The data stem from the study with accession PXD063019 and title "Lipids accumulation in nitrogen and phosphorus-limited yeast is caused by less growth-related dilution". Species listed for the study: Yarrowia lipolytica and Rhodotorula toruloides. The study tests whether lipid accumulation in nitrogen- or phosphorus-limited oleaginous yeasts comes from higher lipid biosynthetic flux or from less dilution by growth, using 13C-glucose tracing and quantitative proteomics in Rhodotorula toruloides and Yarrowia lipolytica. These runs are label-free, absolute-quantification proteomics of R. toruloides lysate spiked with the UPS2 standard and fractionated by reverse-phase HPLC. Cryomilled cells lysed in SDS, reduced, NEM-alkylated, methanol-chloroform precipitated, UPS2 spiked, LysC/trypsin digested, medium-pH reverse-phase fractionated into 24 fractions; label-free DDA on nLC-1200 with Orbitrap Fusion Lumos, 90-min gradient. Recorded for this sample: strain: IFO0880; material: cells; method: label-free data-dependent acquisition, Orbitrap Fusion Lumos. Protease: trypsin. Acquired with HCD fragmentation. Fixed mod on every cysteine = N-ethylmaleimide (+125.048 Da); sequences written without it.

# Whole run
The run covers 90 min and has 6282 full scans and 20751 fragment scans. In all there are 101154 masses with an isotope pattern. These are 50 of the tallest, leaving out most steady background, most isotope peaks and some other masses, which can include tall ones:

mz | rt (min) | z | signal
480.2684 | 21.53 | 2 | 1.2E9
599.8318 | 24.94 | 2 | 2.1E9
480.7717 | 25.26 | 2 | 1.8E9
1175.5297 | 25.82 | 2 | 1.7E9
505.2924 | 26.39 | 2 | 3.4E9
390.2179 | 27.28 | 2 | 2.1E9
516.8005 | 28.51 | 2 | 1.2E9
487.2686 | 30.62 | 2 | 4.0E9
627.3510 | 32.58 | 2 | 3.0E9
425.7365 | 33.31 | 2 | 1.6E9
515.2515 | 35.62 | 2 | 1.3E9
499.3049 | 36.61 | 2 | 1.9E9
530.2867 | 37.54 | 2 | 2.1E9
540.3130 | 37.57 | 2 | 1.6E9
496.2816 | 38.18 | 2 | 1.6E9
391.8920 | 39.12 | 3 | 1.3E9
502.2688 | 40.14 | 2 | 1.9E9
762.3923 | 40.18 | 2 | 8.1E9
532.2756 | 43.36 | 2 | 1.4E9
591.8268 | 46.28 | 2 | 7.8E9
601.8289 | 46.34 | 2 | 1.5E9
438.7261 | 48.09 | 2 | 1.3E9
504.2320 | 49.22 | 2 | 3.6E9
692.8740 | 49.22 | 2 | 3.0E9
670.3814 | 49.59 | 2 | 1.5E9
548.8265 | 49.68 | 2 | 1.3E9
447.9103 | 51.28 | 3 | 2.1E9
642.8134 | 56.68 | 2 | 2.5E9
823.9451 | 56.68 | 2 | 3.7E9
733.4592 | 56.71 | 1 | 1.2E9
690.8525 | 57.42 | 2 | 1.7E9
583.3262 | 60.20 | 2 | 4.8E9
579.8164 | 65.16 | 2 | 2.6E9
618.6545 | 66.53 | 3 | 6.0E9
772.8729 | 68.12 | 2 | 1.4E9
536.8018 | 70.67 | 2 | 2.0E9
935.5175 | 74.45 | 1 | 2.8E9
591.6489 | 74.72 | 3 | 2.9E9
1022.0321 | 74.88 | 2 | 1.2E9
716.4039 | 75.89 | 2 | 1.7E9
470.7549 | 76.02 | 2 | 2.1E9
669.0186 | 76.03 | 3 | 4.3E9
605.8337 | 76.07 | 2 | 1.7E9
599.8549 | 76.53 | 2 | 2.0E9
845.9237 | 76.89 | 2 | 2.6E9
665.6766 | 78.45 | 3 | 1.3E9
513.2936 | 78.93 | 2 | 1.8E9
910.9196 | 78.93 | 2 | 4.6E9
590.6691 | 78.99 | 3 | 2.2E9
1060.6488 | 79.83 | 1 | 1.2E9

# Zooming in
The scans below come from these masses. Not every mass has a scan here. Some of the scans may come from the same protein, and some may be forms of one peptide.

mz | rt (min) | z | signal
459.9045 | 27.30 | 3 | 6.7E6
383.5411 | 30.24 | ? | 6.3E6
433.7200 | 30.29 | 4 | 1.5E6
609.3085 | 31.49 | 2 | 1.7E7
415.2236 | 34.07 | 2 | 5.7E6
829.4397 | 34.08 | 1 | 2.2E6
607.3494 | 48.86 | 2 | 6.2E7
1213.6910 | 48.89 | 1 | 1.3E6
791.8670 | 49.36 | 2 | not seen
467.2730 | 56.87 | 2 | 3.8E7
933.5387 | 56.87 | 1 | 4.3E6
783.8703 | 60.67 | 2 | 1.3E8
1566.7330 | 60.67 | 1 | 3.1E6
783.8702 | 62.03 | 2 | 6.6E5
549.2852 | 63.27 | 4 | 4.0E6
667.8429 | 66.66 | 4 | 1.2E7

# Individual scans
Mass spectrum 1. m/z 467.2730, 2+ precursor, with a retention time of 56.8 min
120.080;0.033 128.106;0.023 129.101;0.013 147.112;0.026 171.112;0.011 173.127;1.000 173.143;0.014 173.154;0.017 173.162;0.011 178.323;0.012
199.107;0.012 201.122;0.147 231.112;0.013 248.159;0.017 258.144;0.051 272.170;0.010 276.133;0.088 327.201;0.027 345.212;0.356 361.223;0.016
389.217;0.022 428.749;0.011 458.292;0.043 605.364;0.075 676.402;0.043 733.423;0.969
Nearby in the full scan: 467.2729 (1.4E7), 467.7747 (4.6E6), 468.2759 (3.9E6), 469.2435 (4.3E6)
Hits: {"SIGAFLPTK": "almost certain"}
From: choline-phosphate cytidylyltransferase (FGENESH: predicted gene_13.90, A0A0K3CL76)
Marked peaks: 120.080 (immonium F) | 129.101 (y1-H2O) | 147.112 (y1) | 171.112 (internal IG) | 173.127 (a2) | 199.107 (internal PT) | 201.122 (b2) | 248.159 (y2) | 258.144 (b3) | 276.133 (internal GAF) | 327.201 (y3-H2O) | 345.212 (y3) | 389.217 (internal IGAF) | 458.292 (y4) | 605.364 (y5) | 676.402 (y6) | 733.423 (y7)

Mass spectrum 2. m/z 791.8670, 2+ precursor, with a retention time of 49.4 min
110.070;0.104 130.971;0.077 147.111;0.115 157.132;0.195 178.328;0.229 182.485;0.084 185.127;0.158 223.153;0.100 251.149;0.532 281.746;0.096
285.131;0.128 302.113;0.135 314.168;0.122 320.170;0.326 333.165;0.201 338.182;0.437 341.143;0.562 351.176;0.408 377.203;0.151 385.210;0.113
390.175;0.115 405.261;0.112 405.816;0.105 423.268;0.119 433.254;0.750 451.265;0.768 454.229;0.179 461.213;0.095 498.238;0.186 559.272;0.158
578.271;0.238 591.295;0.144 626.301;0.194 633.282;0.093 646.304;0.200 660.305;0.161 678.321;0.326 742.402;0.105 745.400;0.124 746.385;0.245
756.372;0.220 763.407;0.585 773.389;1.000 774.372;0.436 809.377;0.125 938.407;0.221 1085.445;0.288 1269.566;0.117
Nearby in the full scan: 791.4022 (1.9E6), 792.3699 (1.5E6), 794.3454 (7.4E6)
Hits: {"AIEALM[+15.9949]EYSPDEAK": "almost certain"}
From: Calcium-transporting ATPase (AAT19DRAFT_15156, A0A2T0A6F2)
Marked peaks: 147.111 (y1) | 157.132 (a2) | 185.127 (b2) | 314.168 (b3) | 385.210 (b4) | 559.272 (y5) | 646.304 (y6) | 756.372 (b7-H2O) | 774.372 (b7) | 809.377 (y7) | 938.407 (y8) | 1085.445 (y9) | 1269.566 (y11)

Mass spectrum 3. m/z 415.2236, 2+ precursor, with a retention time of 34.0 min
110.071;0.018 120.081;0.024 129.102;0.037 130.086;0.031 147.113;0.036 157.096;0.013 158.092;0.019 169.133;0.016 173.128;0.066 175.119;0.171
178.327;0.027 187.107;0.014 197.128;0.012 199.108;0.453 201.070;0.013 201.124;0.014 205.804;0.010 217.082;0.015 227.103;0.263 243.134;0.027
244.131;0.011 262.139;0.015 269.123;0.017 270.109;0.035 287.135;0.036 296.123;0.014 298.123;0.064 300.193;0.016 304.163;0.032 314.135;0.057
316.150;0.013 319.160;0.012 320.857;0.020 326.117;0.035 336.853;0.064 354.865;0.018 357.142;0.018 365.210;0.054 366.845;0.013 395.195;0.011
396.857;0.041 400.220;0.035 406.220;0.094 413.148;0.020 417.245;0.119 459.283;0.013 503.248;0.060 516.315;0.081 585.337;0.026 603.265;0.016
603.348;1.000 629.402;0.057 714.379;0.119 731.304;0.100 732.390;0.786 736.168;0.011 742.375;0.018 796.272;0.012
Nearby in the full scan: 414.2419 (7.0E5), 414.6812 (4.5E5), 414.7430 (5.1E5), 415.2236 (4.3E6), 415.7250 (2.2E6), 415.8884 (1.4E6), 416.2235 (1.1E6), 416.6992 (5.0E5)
Hits: {"PESVLER": "almost certain"}
From: Calcium-transporting ATPase (AAT19DRAFT_15156, A0A2T0A6F2)
Marked peaks: 158.092 (y1-NH3) | 175.119 (y1) | 187.107 (internal SV) | 199.108 (a2) | 217.082 (internal ES) | 227.103 (b2) | 243.134 (internal LE) | 287.135 (y2-NH3) | 296.123 (b3-H2O) | 300.193 (internal SVL) | 304.163 (y2) | 314.135 (b3) | 316.150 (internal ESV) | 395.195 (b4-H2O) | 400.220 (y3-NH3) | 406.220 (precursor-H2O 2+) | 417.245 (y3) | 516.315 (y4) | 585.337 (y5-H2O) | 603.348 (y5) | 714.379 (y6-H2O) | 732.390 (y6)

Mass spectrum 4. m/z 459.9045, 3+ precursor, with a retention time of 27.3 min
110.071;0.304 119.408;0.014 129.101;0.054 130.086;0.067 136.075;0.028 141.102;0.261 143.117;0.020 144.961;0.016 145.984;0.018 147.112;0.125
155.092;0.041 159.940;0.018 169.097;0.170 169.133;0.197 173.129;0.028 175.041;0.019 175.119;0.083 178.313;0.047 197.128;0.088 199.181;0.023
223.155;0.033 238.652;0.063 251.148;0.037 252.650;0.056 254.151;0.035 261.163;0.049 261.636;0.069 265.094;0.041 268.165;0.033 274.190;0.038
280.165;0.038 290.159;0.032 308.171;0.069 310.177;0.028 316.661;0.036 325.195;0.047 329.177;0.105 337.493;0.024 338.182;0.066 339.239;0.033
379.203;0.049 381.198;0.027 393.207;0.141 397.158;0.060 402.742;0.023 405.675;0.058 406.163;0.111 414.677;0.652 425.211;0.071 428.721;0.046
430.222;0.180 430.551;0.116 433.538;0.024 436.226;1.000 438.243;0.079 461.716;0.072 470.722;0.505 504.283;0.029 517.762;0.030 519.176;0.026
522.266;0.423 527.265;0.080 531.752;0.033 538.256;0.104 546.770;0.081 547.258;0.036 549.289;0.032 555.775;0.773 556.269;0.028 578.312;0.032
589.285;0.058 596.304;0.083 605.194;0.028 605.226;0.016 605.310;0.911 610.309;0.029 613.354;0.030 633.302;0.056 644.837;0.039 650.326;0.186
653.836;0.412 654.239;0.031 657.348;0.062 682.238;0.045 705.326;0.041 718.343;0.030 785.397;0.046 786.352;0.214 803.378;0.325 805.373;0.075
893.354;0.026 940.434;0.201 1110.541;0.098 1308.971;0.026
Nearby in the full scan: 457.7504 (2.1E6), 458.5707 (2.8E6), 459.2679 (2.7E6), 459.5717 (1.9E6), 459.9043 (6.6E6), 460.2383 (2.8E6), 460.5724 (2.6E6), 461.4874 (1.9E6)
Hits: {"APVGLHH[+15.9949]QPSYR": "highly likely"}
From: choline-phosphate cytidylyltransferase (FGENESH: predicted gene_13.90, A0A0K3CL76)
Marked peaks: 110.071 (immonium H) | 136.075 (immonium Y) | 141.102 (a2) | 169.097 (b2) | 169.133 (internal PV-CO) | 175.119 (y1) | 197.128 (internal PV) | 223.155 (internal LH-CO) | 251.148 (internal LH) | 254.151 (internal PVG) | 261.636 (y4 2+) | 268.165 (b3) | 308.171 (internal GLH) | 316.661 (y5-H2O 2+) | 338.182 (y2) | 425.211 (y3) | 428.721 (b8 2+) | 436.226 (y11 3+) | 461.716 (y7-H2O 2+) | 470.722 (y7 2+) | 522.266 (y4) | 527.265 (y8 2+) | 546.770 (y9-H2O 2+) | 547.258 (y9-NH3 2+) | 555.775 (y9 2+) | 596.304 (y10-H2O 2+) | 605.310 (y10 2+) | 633.302 (y5-NH3) | 650.326 (y5) | 653.836 (y11 2+) | 657.348 (internal PVGLHH[+15.9949]) | 786.352 (y6-NH3) | 803.378 (y6) | 940.434 (y7) | 1110.541 (y9)

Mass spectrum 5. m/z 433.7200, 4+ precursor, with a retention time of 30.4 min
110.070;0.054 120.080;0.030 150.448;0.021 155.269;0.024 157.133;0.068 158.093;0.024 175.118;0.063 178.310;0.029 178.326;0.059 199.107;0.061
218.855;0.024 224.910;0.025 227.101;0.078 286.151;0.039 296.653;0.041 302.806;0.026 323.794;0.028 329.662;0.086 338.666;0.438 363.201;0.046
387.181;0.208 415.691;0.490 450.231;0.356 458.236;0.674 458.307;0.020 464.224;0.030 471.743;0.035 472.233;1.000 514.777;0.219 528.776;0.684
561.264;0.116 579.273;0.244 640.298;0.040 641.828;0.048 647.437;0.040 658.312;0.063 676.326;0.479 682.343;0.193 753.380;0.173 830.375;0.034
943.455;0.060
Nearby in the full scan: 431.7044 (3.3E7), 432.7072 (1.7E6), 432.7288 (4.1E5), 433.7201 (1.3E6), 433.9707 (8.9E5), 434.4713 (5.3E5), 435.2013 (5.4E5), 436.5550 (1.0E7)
Hits: {"RREESDGLLPESTSR": "almost certain"}
From: BY PROTMAP: gi|342319567|gb|EGU11514.1| Signal transducer [Rhodotorula glutinis ATCC 204091] (FGENESH: predicted gene_6.25, A0A0K3CF94)
Marked peaks: 158.093 (y1-NH3) | 175.118 (y1) | 199.107 (internal PE-CO) | 227.101 (internal PE) | 286.151 (b4 2+) | 338.666 (y6 2+) | 363.201 (y3) | 387.181 (b6 2+) | 415.691 (b7 2+) | 450.231 (y4) | 471.743 (y9-NH3 2+) | 472.233 (b8 2+) | 528.776 (b9 2+) | 561.264 (y5-H2O) | 579.273 (y5) | 641.828 (b11 2+) | 658.312 (y6-H2O) | 676.326 (y6) | 830.375 (b7) | 943.455 (b8)

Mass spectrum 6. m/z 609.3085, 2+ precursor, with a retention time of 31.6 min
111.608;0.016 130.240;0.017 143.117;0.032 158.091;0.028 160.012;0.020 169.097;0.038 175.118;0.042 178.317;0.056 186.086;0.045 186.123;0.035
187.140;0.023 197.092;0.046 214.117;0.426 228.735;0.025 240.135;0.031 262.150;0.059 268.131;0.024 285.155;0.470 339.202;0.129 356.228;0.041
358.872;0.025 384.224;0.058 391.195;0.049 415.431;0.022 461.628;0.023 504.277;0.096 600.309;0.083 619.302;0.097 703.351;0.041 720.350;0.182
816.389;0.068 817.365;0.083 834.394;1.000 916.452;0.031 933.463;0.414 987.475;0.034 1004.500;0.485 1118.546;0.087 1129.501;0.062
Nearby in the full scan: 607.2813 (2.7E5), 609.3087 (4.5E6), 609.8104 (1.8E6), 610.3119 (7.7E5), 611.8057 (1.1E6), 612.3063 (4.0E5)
Hits: {"VNAVNTDIESR": "almost certain"}
From: Calcium-transporting ATPase (AAT19DRAFT_15156, A0A2T0A6F2)
Marked peaks: 158.091 (y1-NH3) | 175.118 (y1) | 186.086 (internal NA) | 186.123 (a2) | 197.092 (b2-NH3) | 214.117 (b2) | 262.150 (y2) | 268.131 (b3-NH3) | 285.155 (b3) | 356.228 (a4) | 384.224 (b4) | 391.195 (y3) | 504.277 (y4) | 600.309 (precursor-H2O 2+) | 619.302 (y5) | 720.350 (y6) | 816.389 (y7-H2O) | 817.365 (y7-NH3) | 834.394 (y7) | 933.463 (y8) | 987.475 (y9-NH3) | 1004.500 (y9) | 1118.546 (y10)

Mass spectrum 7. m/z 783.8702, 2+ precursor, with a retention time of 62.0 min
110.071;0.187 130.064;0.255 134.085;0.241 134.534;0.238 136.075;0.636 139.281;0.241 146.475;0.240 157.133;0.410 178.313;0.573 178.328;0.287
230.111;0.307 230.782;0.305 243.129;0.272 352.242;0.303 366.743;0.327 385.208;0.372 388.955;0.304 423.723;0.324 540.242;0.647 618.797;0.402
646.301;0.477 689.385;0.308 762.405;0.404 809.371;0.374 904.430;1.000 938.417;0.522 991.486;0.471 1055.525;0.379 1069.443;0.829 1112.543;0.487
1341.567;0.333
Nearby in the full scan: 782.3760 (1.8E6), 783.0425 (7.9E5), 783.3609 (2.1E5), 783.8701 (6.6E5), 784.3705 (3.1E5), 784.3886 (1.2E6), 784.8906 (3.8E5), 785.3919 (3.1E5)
Against scan 2, the neutral mass is about 15.99 Da lighter. Recurring here: that scan's b4, y6, y7 and y8. Shifted by that mass: that scan's y9 to 1069.443.
Hits: {"AIEALMEYSPDEAK": "highly likely"}
From: Calcium-transporting ATPase (AAT19DRAFT_15156, A0A2T0A6F2)
Marked peaks: 136.075 (immonium Y) | 157.133 (a2) | 385.208 (b4) | 646.301 (y6) | 809.371 (y7) | 938.417 (y8) | 1069.443 (y9)

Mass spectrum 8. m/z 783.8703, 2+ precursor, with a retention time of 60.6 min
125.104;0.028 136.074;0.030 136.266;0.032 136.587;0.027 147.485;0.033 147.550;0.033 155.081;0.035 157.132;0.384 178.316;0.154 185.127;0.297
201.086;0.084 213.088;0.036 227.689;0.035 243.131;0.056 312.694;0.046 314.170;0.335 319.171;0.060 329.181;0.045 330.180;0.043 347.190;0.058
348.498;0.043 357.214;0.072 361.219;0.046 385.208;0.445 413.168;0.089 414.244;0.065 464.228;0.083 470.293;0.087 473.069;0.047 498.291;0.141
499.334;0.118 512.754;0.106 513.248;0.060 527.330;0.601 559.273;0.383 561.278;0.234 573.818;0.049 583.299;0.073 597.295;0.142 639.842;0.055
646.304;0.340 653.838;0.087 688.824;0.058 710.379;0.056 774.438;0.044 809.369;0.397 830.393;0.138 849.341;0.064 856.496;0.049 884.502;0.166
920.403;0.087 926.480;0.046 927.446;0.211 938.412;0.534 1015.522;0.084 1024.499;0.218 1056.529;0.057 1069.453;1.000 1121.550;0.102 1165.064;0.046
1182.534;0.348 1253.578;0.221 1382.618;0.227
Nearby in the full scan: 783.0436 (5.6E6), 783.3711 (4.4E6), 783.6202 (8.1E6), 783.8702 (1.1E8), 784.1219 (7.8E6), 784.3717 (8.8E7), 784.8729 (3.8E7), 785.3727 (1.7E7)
Same precursor as scan 7. The peaks in common include that scan's b4, y6, y7, y8 and y9.
Hits: {"AIEALMEYSPDEAK": "almost certain"}
From: Calcium-transporting ATPase (AAT19DRAFT_15156, A0A2T0A6F2)
Marked peaks: 136.074 (immonium Y) | 157.132 (a2) | 185.127 (b2) | 201.086 (internal EA) | 213.088 (internal PD) | 314.170 (b3) | 329.181 (y3-H2O) | 347.190 (y3) | 357.214 (a4) | 385.208 (b4) | 413.168 (internal PDEA) | 498.291 (b5) | 559.273 (y5) | 646.304 (y6) | 809.369 (y7) | 920.403 (y8-H2O) | 938.412 (y8) | 1069.453 (y9) | 1182.534 (y10) | 1253.578 (y11) | 1382.618 (y12)

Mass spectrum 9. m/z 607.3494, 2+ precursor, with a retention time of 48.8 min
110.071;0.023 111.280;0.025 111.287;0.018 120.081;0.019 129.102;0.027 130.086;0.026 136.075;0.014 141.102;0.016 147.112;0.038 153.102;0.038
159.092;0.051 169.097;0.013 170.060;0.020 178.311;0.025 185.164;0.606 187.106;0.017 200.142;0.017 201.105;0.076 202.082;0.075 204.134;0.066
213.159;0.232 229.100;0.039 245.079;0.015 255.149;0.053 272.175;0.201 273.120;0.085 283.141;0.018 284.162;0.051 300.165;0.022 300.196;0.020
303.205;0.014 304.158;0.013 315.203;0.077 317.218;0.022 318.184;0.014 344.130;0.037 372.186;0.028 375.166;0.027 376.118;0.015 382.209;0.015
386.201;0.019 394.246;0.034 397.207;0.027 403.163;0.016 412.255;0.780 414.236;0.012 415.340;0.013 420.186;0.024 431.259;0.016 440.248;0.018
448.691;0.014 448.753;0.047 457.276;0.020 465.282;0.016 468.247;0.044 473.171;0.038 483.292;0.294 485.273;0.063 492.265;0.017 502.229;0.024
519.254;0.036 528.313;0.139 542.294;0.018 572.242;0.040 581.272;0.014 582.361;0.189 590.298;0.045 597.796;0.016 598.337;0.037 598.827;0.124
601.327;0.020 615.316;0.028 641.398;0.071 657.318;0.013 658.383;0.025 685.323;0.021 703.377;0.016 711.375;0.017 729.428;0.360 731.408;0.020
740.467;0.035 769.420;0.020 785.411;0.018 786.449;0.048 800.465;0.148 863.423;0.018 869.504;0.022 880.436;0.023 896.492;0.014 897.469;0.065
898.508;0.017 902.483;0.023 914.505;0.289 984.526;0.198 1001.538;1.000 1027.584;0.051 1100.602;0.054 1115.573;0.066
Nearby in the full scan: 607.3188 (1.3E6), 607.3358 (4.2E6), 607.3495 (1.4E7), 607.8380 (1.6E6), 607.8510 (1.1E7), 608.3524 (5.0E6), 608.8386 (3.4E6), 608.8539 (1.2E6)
Hits: {"LVSNAFVAPPAK": "almost certain"}
From: Calcium-transporting ATPase (AAT19DRAFT_15156, A0A2T0A6F2)
Marked peaks: 120.081 (immonium F) | 129.102 (y1-H2O) | 130.086 (y1-NH3) | 141.102 (internal AP-CO) | 147.112 (y1) | 169.097 (internal AP) | 185.164 (a2) | 187.106 (internal VS) | 202.082 (internal SN) | 213.159 (b2) | 273.120 (internal SNA) | 315.203 (y3) | 372.186 (internal VSNA) | 394.246 (y4-H2O) | 397.207 (b4-NH3) | 412.255 (y4) | 414.236 (b4) | 420.186 (internal SNAF) | 457.276 (a5) | 468.247 (b5-NH3) | 483.292 (y5) | 485.273 (b5) | 492.265 (y10-H2O 2+) | 542.294 (y11-NH3 2+) | 582.361 (y6) | 615.316 (b6-NH3) | 729.428 (y7) | 731.408 (b7) | 785.411 (b8-NH3) | 800.465 (y8) | 914.505 (y9) | 1001.538 (y10) | 1100.602 (y11)
Probably co-isolated: WIQQNNLIGK (2+, m/z 607.34): 204.134 (y2) | 317.218 (y3) | 658.383 (y6) | 786.449 (y7) | 1027.584 (y9)

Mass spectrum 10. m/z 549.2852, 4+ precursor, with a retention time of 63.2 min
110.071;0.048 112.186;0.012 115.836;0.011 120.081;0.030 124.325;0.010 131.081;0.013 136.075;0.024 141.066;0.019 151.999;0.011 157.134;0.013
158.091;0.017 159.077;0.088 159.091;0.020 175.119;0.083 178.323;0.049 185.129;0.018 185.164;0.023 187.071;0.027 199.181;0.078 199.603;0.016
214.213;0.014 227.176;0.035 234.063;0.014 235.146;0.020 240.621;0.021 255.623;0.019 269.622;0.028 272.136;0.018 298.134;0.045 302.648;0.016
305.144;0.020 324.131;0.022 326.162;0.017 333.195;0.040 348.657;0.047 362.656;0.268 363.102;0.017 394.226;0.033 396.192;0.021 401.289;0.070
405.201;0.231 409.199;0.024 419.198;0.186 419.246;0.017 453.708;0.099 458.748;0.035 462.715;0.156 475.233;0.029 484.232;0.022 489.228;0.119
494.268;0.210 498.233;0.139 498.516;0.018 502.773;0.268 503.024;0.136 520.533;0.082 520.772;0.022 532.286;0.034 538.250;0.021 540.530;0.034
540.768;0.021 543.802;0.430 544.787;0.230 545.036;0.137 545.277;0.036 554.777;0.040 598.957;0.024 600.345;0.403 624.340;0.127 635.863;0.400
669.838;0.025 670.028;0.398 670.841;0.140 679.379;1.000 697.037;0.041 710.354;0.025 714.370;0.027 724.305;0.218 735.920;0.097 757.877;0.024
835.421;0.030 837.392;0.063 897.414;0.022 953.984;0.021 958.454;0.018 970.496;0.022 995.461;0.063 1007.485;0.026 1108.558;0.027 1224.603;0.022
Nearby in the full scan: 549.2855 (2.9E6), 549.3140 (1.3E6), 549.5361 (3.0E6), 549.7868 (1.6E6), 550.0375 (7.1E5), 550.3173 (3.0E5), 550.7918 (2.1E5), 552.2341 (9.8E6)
Hits: {"DAHRDEISALVAERDDLLR": "almost certain"}
From: BY PROTMAP: gi|342319567|gb|EGU11514.1| Signal transducer [Rhodotorula glutinis ATCC 204091] (FGENESH: predicted gene_6.25, A0A0K3CF94)
Marked peaks: 110.071 (immonium H) | 157.134 (internal AL-CO) | 158.091 (y1-NH3) | 159.077 (a2) | 175.119 (y1) | 185.129 (internal AL) | 187.071 (b2) | 199.181 (internal LL-CO) | 227.176 (internal LL) | 240.621 (b4 2+) | 272.136 (internal RD) | 298.134 (b5 2+) | 324.131 (b3) | 362.656 (b6 2+) | 394.226 (y6 2+) | 401.289 (y3) | 409.199 (internal HRD) | 419.198 (b7 2+) | 453.708 (b8-H2O 2+) | 458.748 (y7 2+) | 462.715 (b8 2+) | 489.228 (b9-H2O 2+) | 494.268 (y8 2+) | 498.233 (b9 2+) | 502.773 (y17 4+) | 503.024 (y17 4+ 13C) | 520.533 (y18 4+) | 543.802 (y9 2+) | 544.787 (precursor-H2O 4+) | 545.036 (precursor-NH3 4+) | 554.777 (b10 2+) | 600.345 (y10 2+) | 624.340 (y16 3+) | 635.863 (y11 2+) | 670.028 (y17 3+) | 679.379 (y12 2+) | 724.305 (b6) | 735.920 (y13 2+) | 837.392 (b7) | 970.496 (y8-NH3) | 995.461 (b9)

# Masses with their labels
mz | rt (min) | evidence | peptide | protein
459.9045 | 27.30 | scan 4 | APVGLHH[+15.9949]QPSYR | choline-phosphate cytidylyltransferase (A0A0K3CL76)
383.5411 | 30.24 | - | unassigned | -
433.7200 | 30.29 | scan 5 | RREESDGLLPESTSR | BY PROTMAP: gi|342319567|gb|EGU11514.1| Signal transducer [Rhodotorula glutinis ATCC 204091] (A0A0K3CF94)
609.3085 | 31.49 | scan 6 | VNAVNTDIESR | Calcium-transporting ATPase (A0A2T0A6F2)
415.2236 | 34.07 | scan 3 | PESVLER | Calcium-transporting ATPase (A0A2T0A6F2)
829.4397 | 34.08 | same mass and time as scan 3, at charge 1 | PESVLER | Calcium-transporting ATPase (A0A2T0A6F2)
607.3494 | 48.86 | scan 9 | LVSNAFVAPPAK | Calcium-transporting ATPase (A0A2T0A6F2)
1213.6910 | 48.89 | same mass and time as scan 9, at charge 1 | LVSNAFVAPPAK | Calcium-transporting ATPase (A0A2T0A6F2)
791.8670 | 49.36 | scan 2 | AIEALM[+15.9949]EYSPDEAK | Calcium-transporting ATPase (A0A2T0A6F2)
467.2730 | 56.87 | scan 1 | SIGAFLPTK | choline-phosphate cytidylyltransferase (A0A0K3CL76)
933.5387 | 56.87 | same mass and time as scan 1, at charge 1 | SIGAFLPTK | choline-phosphate cytidylyltransferase (A0A0K3CL76)
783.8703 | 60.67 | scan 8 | AIEALMEYSPDEAK | Calcium-transporting ATPase (A0A2T0A6F2)
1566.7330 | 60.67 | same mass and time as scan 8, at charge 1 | AIEALMEYSPDEAK | Calcium-transporting ATPase (A0A2T0A6F2)
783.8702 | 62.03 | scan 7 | AIEALMEYSPDEAK | Calcium-transporting ATPase (A0A2T0A6F2)
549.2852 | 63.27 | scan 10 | DAHRDEISALVAERDDLLR | BY PROTMAP: gi|342319567|gb|EGU11514.1| Signal transducer [Rhodotorula glutinis ATCC 204091] (A0A0K3CF94)
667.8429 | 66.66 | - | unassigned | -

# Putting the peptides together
- Scans 1 and 4: 2 peptides of choline-phosphate cytidylyltransferase (FGENESH: predicted gene_13.90, A0A0K3CL76). These scans cover residues 135-146 and 352-360 of its 419 residues.
- Scans 2, 3, 6, 7, 8 and 9: 4 peptides of Calcium-transporting ATPase (AAT19DRAFT_15156, A0A2T0A6F2). These scans cover residues 116-129, 466-476, 512-518 and 979-990 of its 994 residues.
- Scans 5 and 10: 2 peptides of BY PROTMAP: gi|342319567|gb|EGU11514.1| Signal transducer [Rhodotorula glutinis ATCC 204091] (FGENESH: predicted gene_6.25, A0A0K3CF94). These scans cover residues 959-973 and 1314-1332 of its 1758 residues.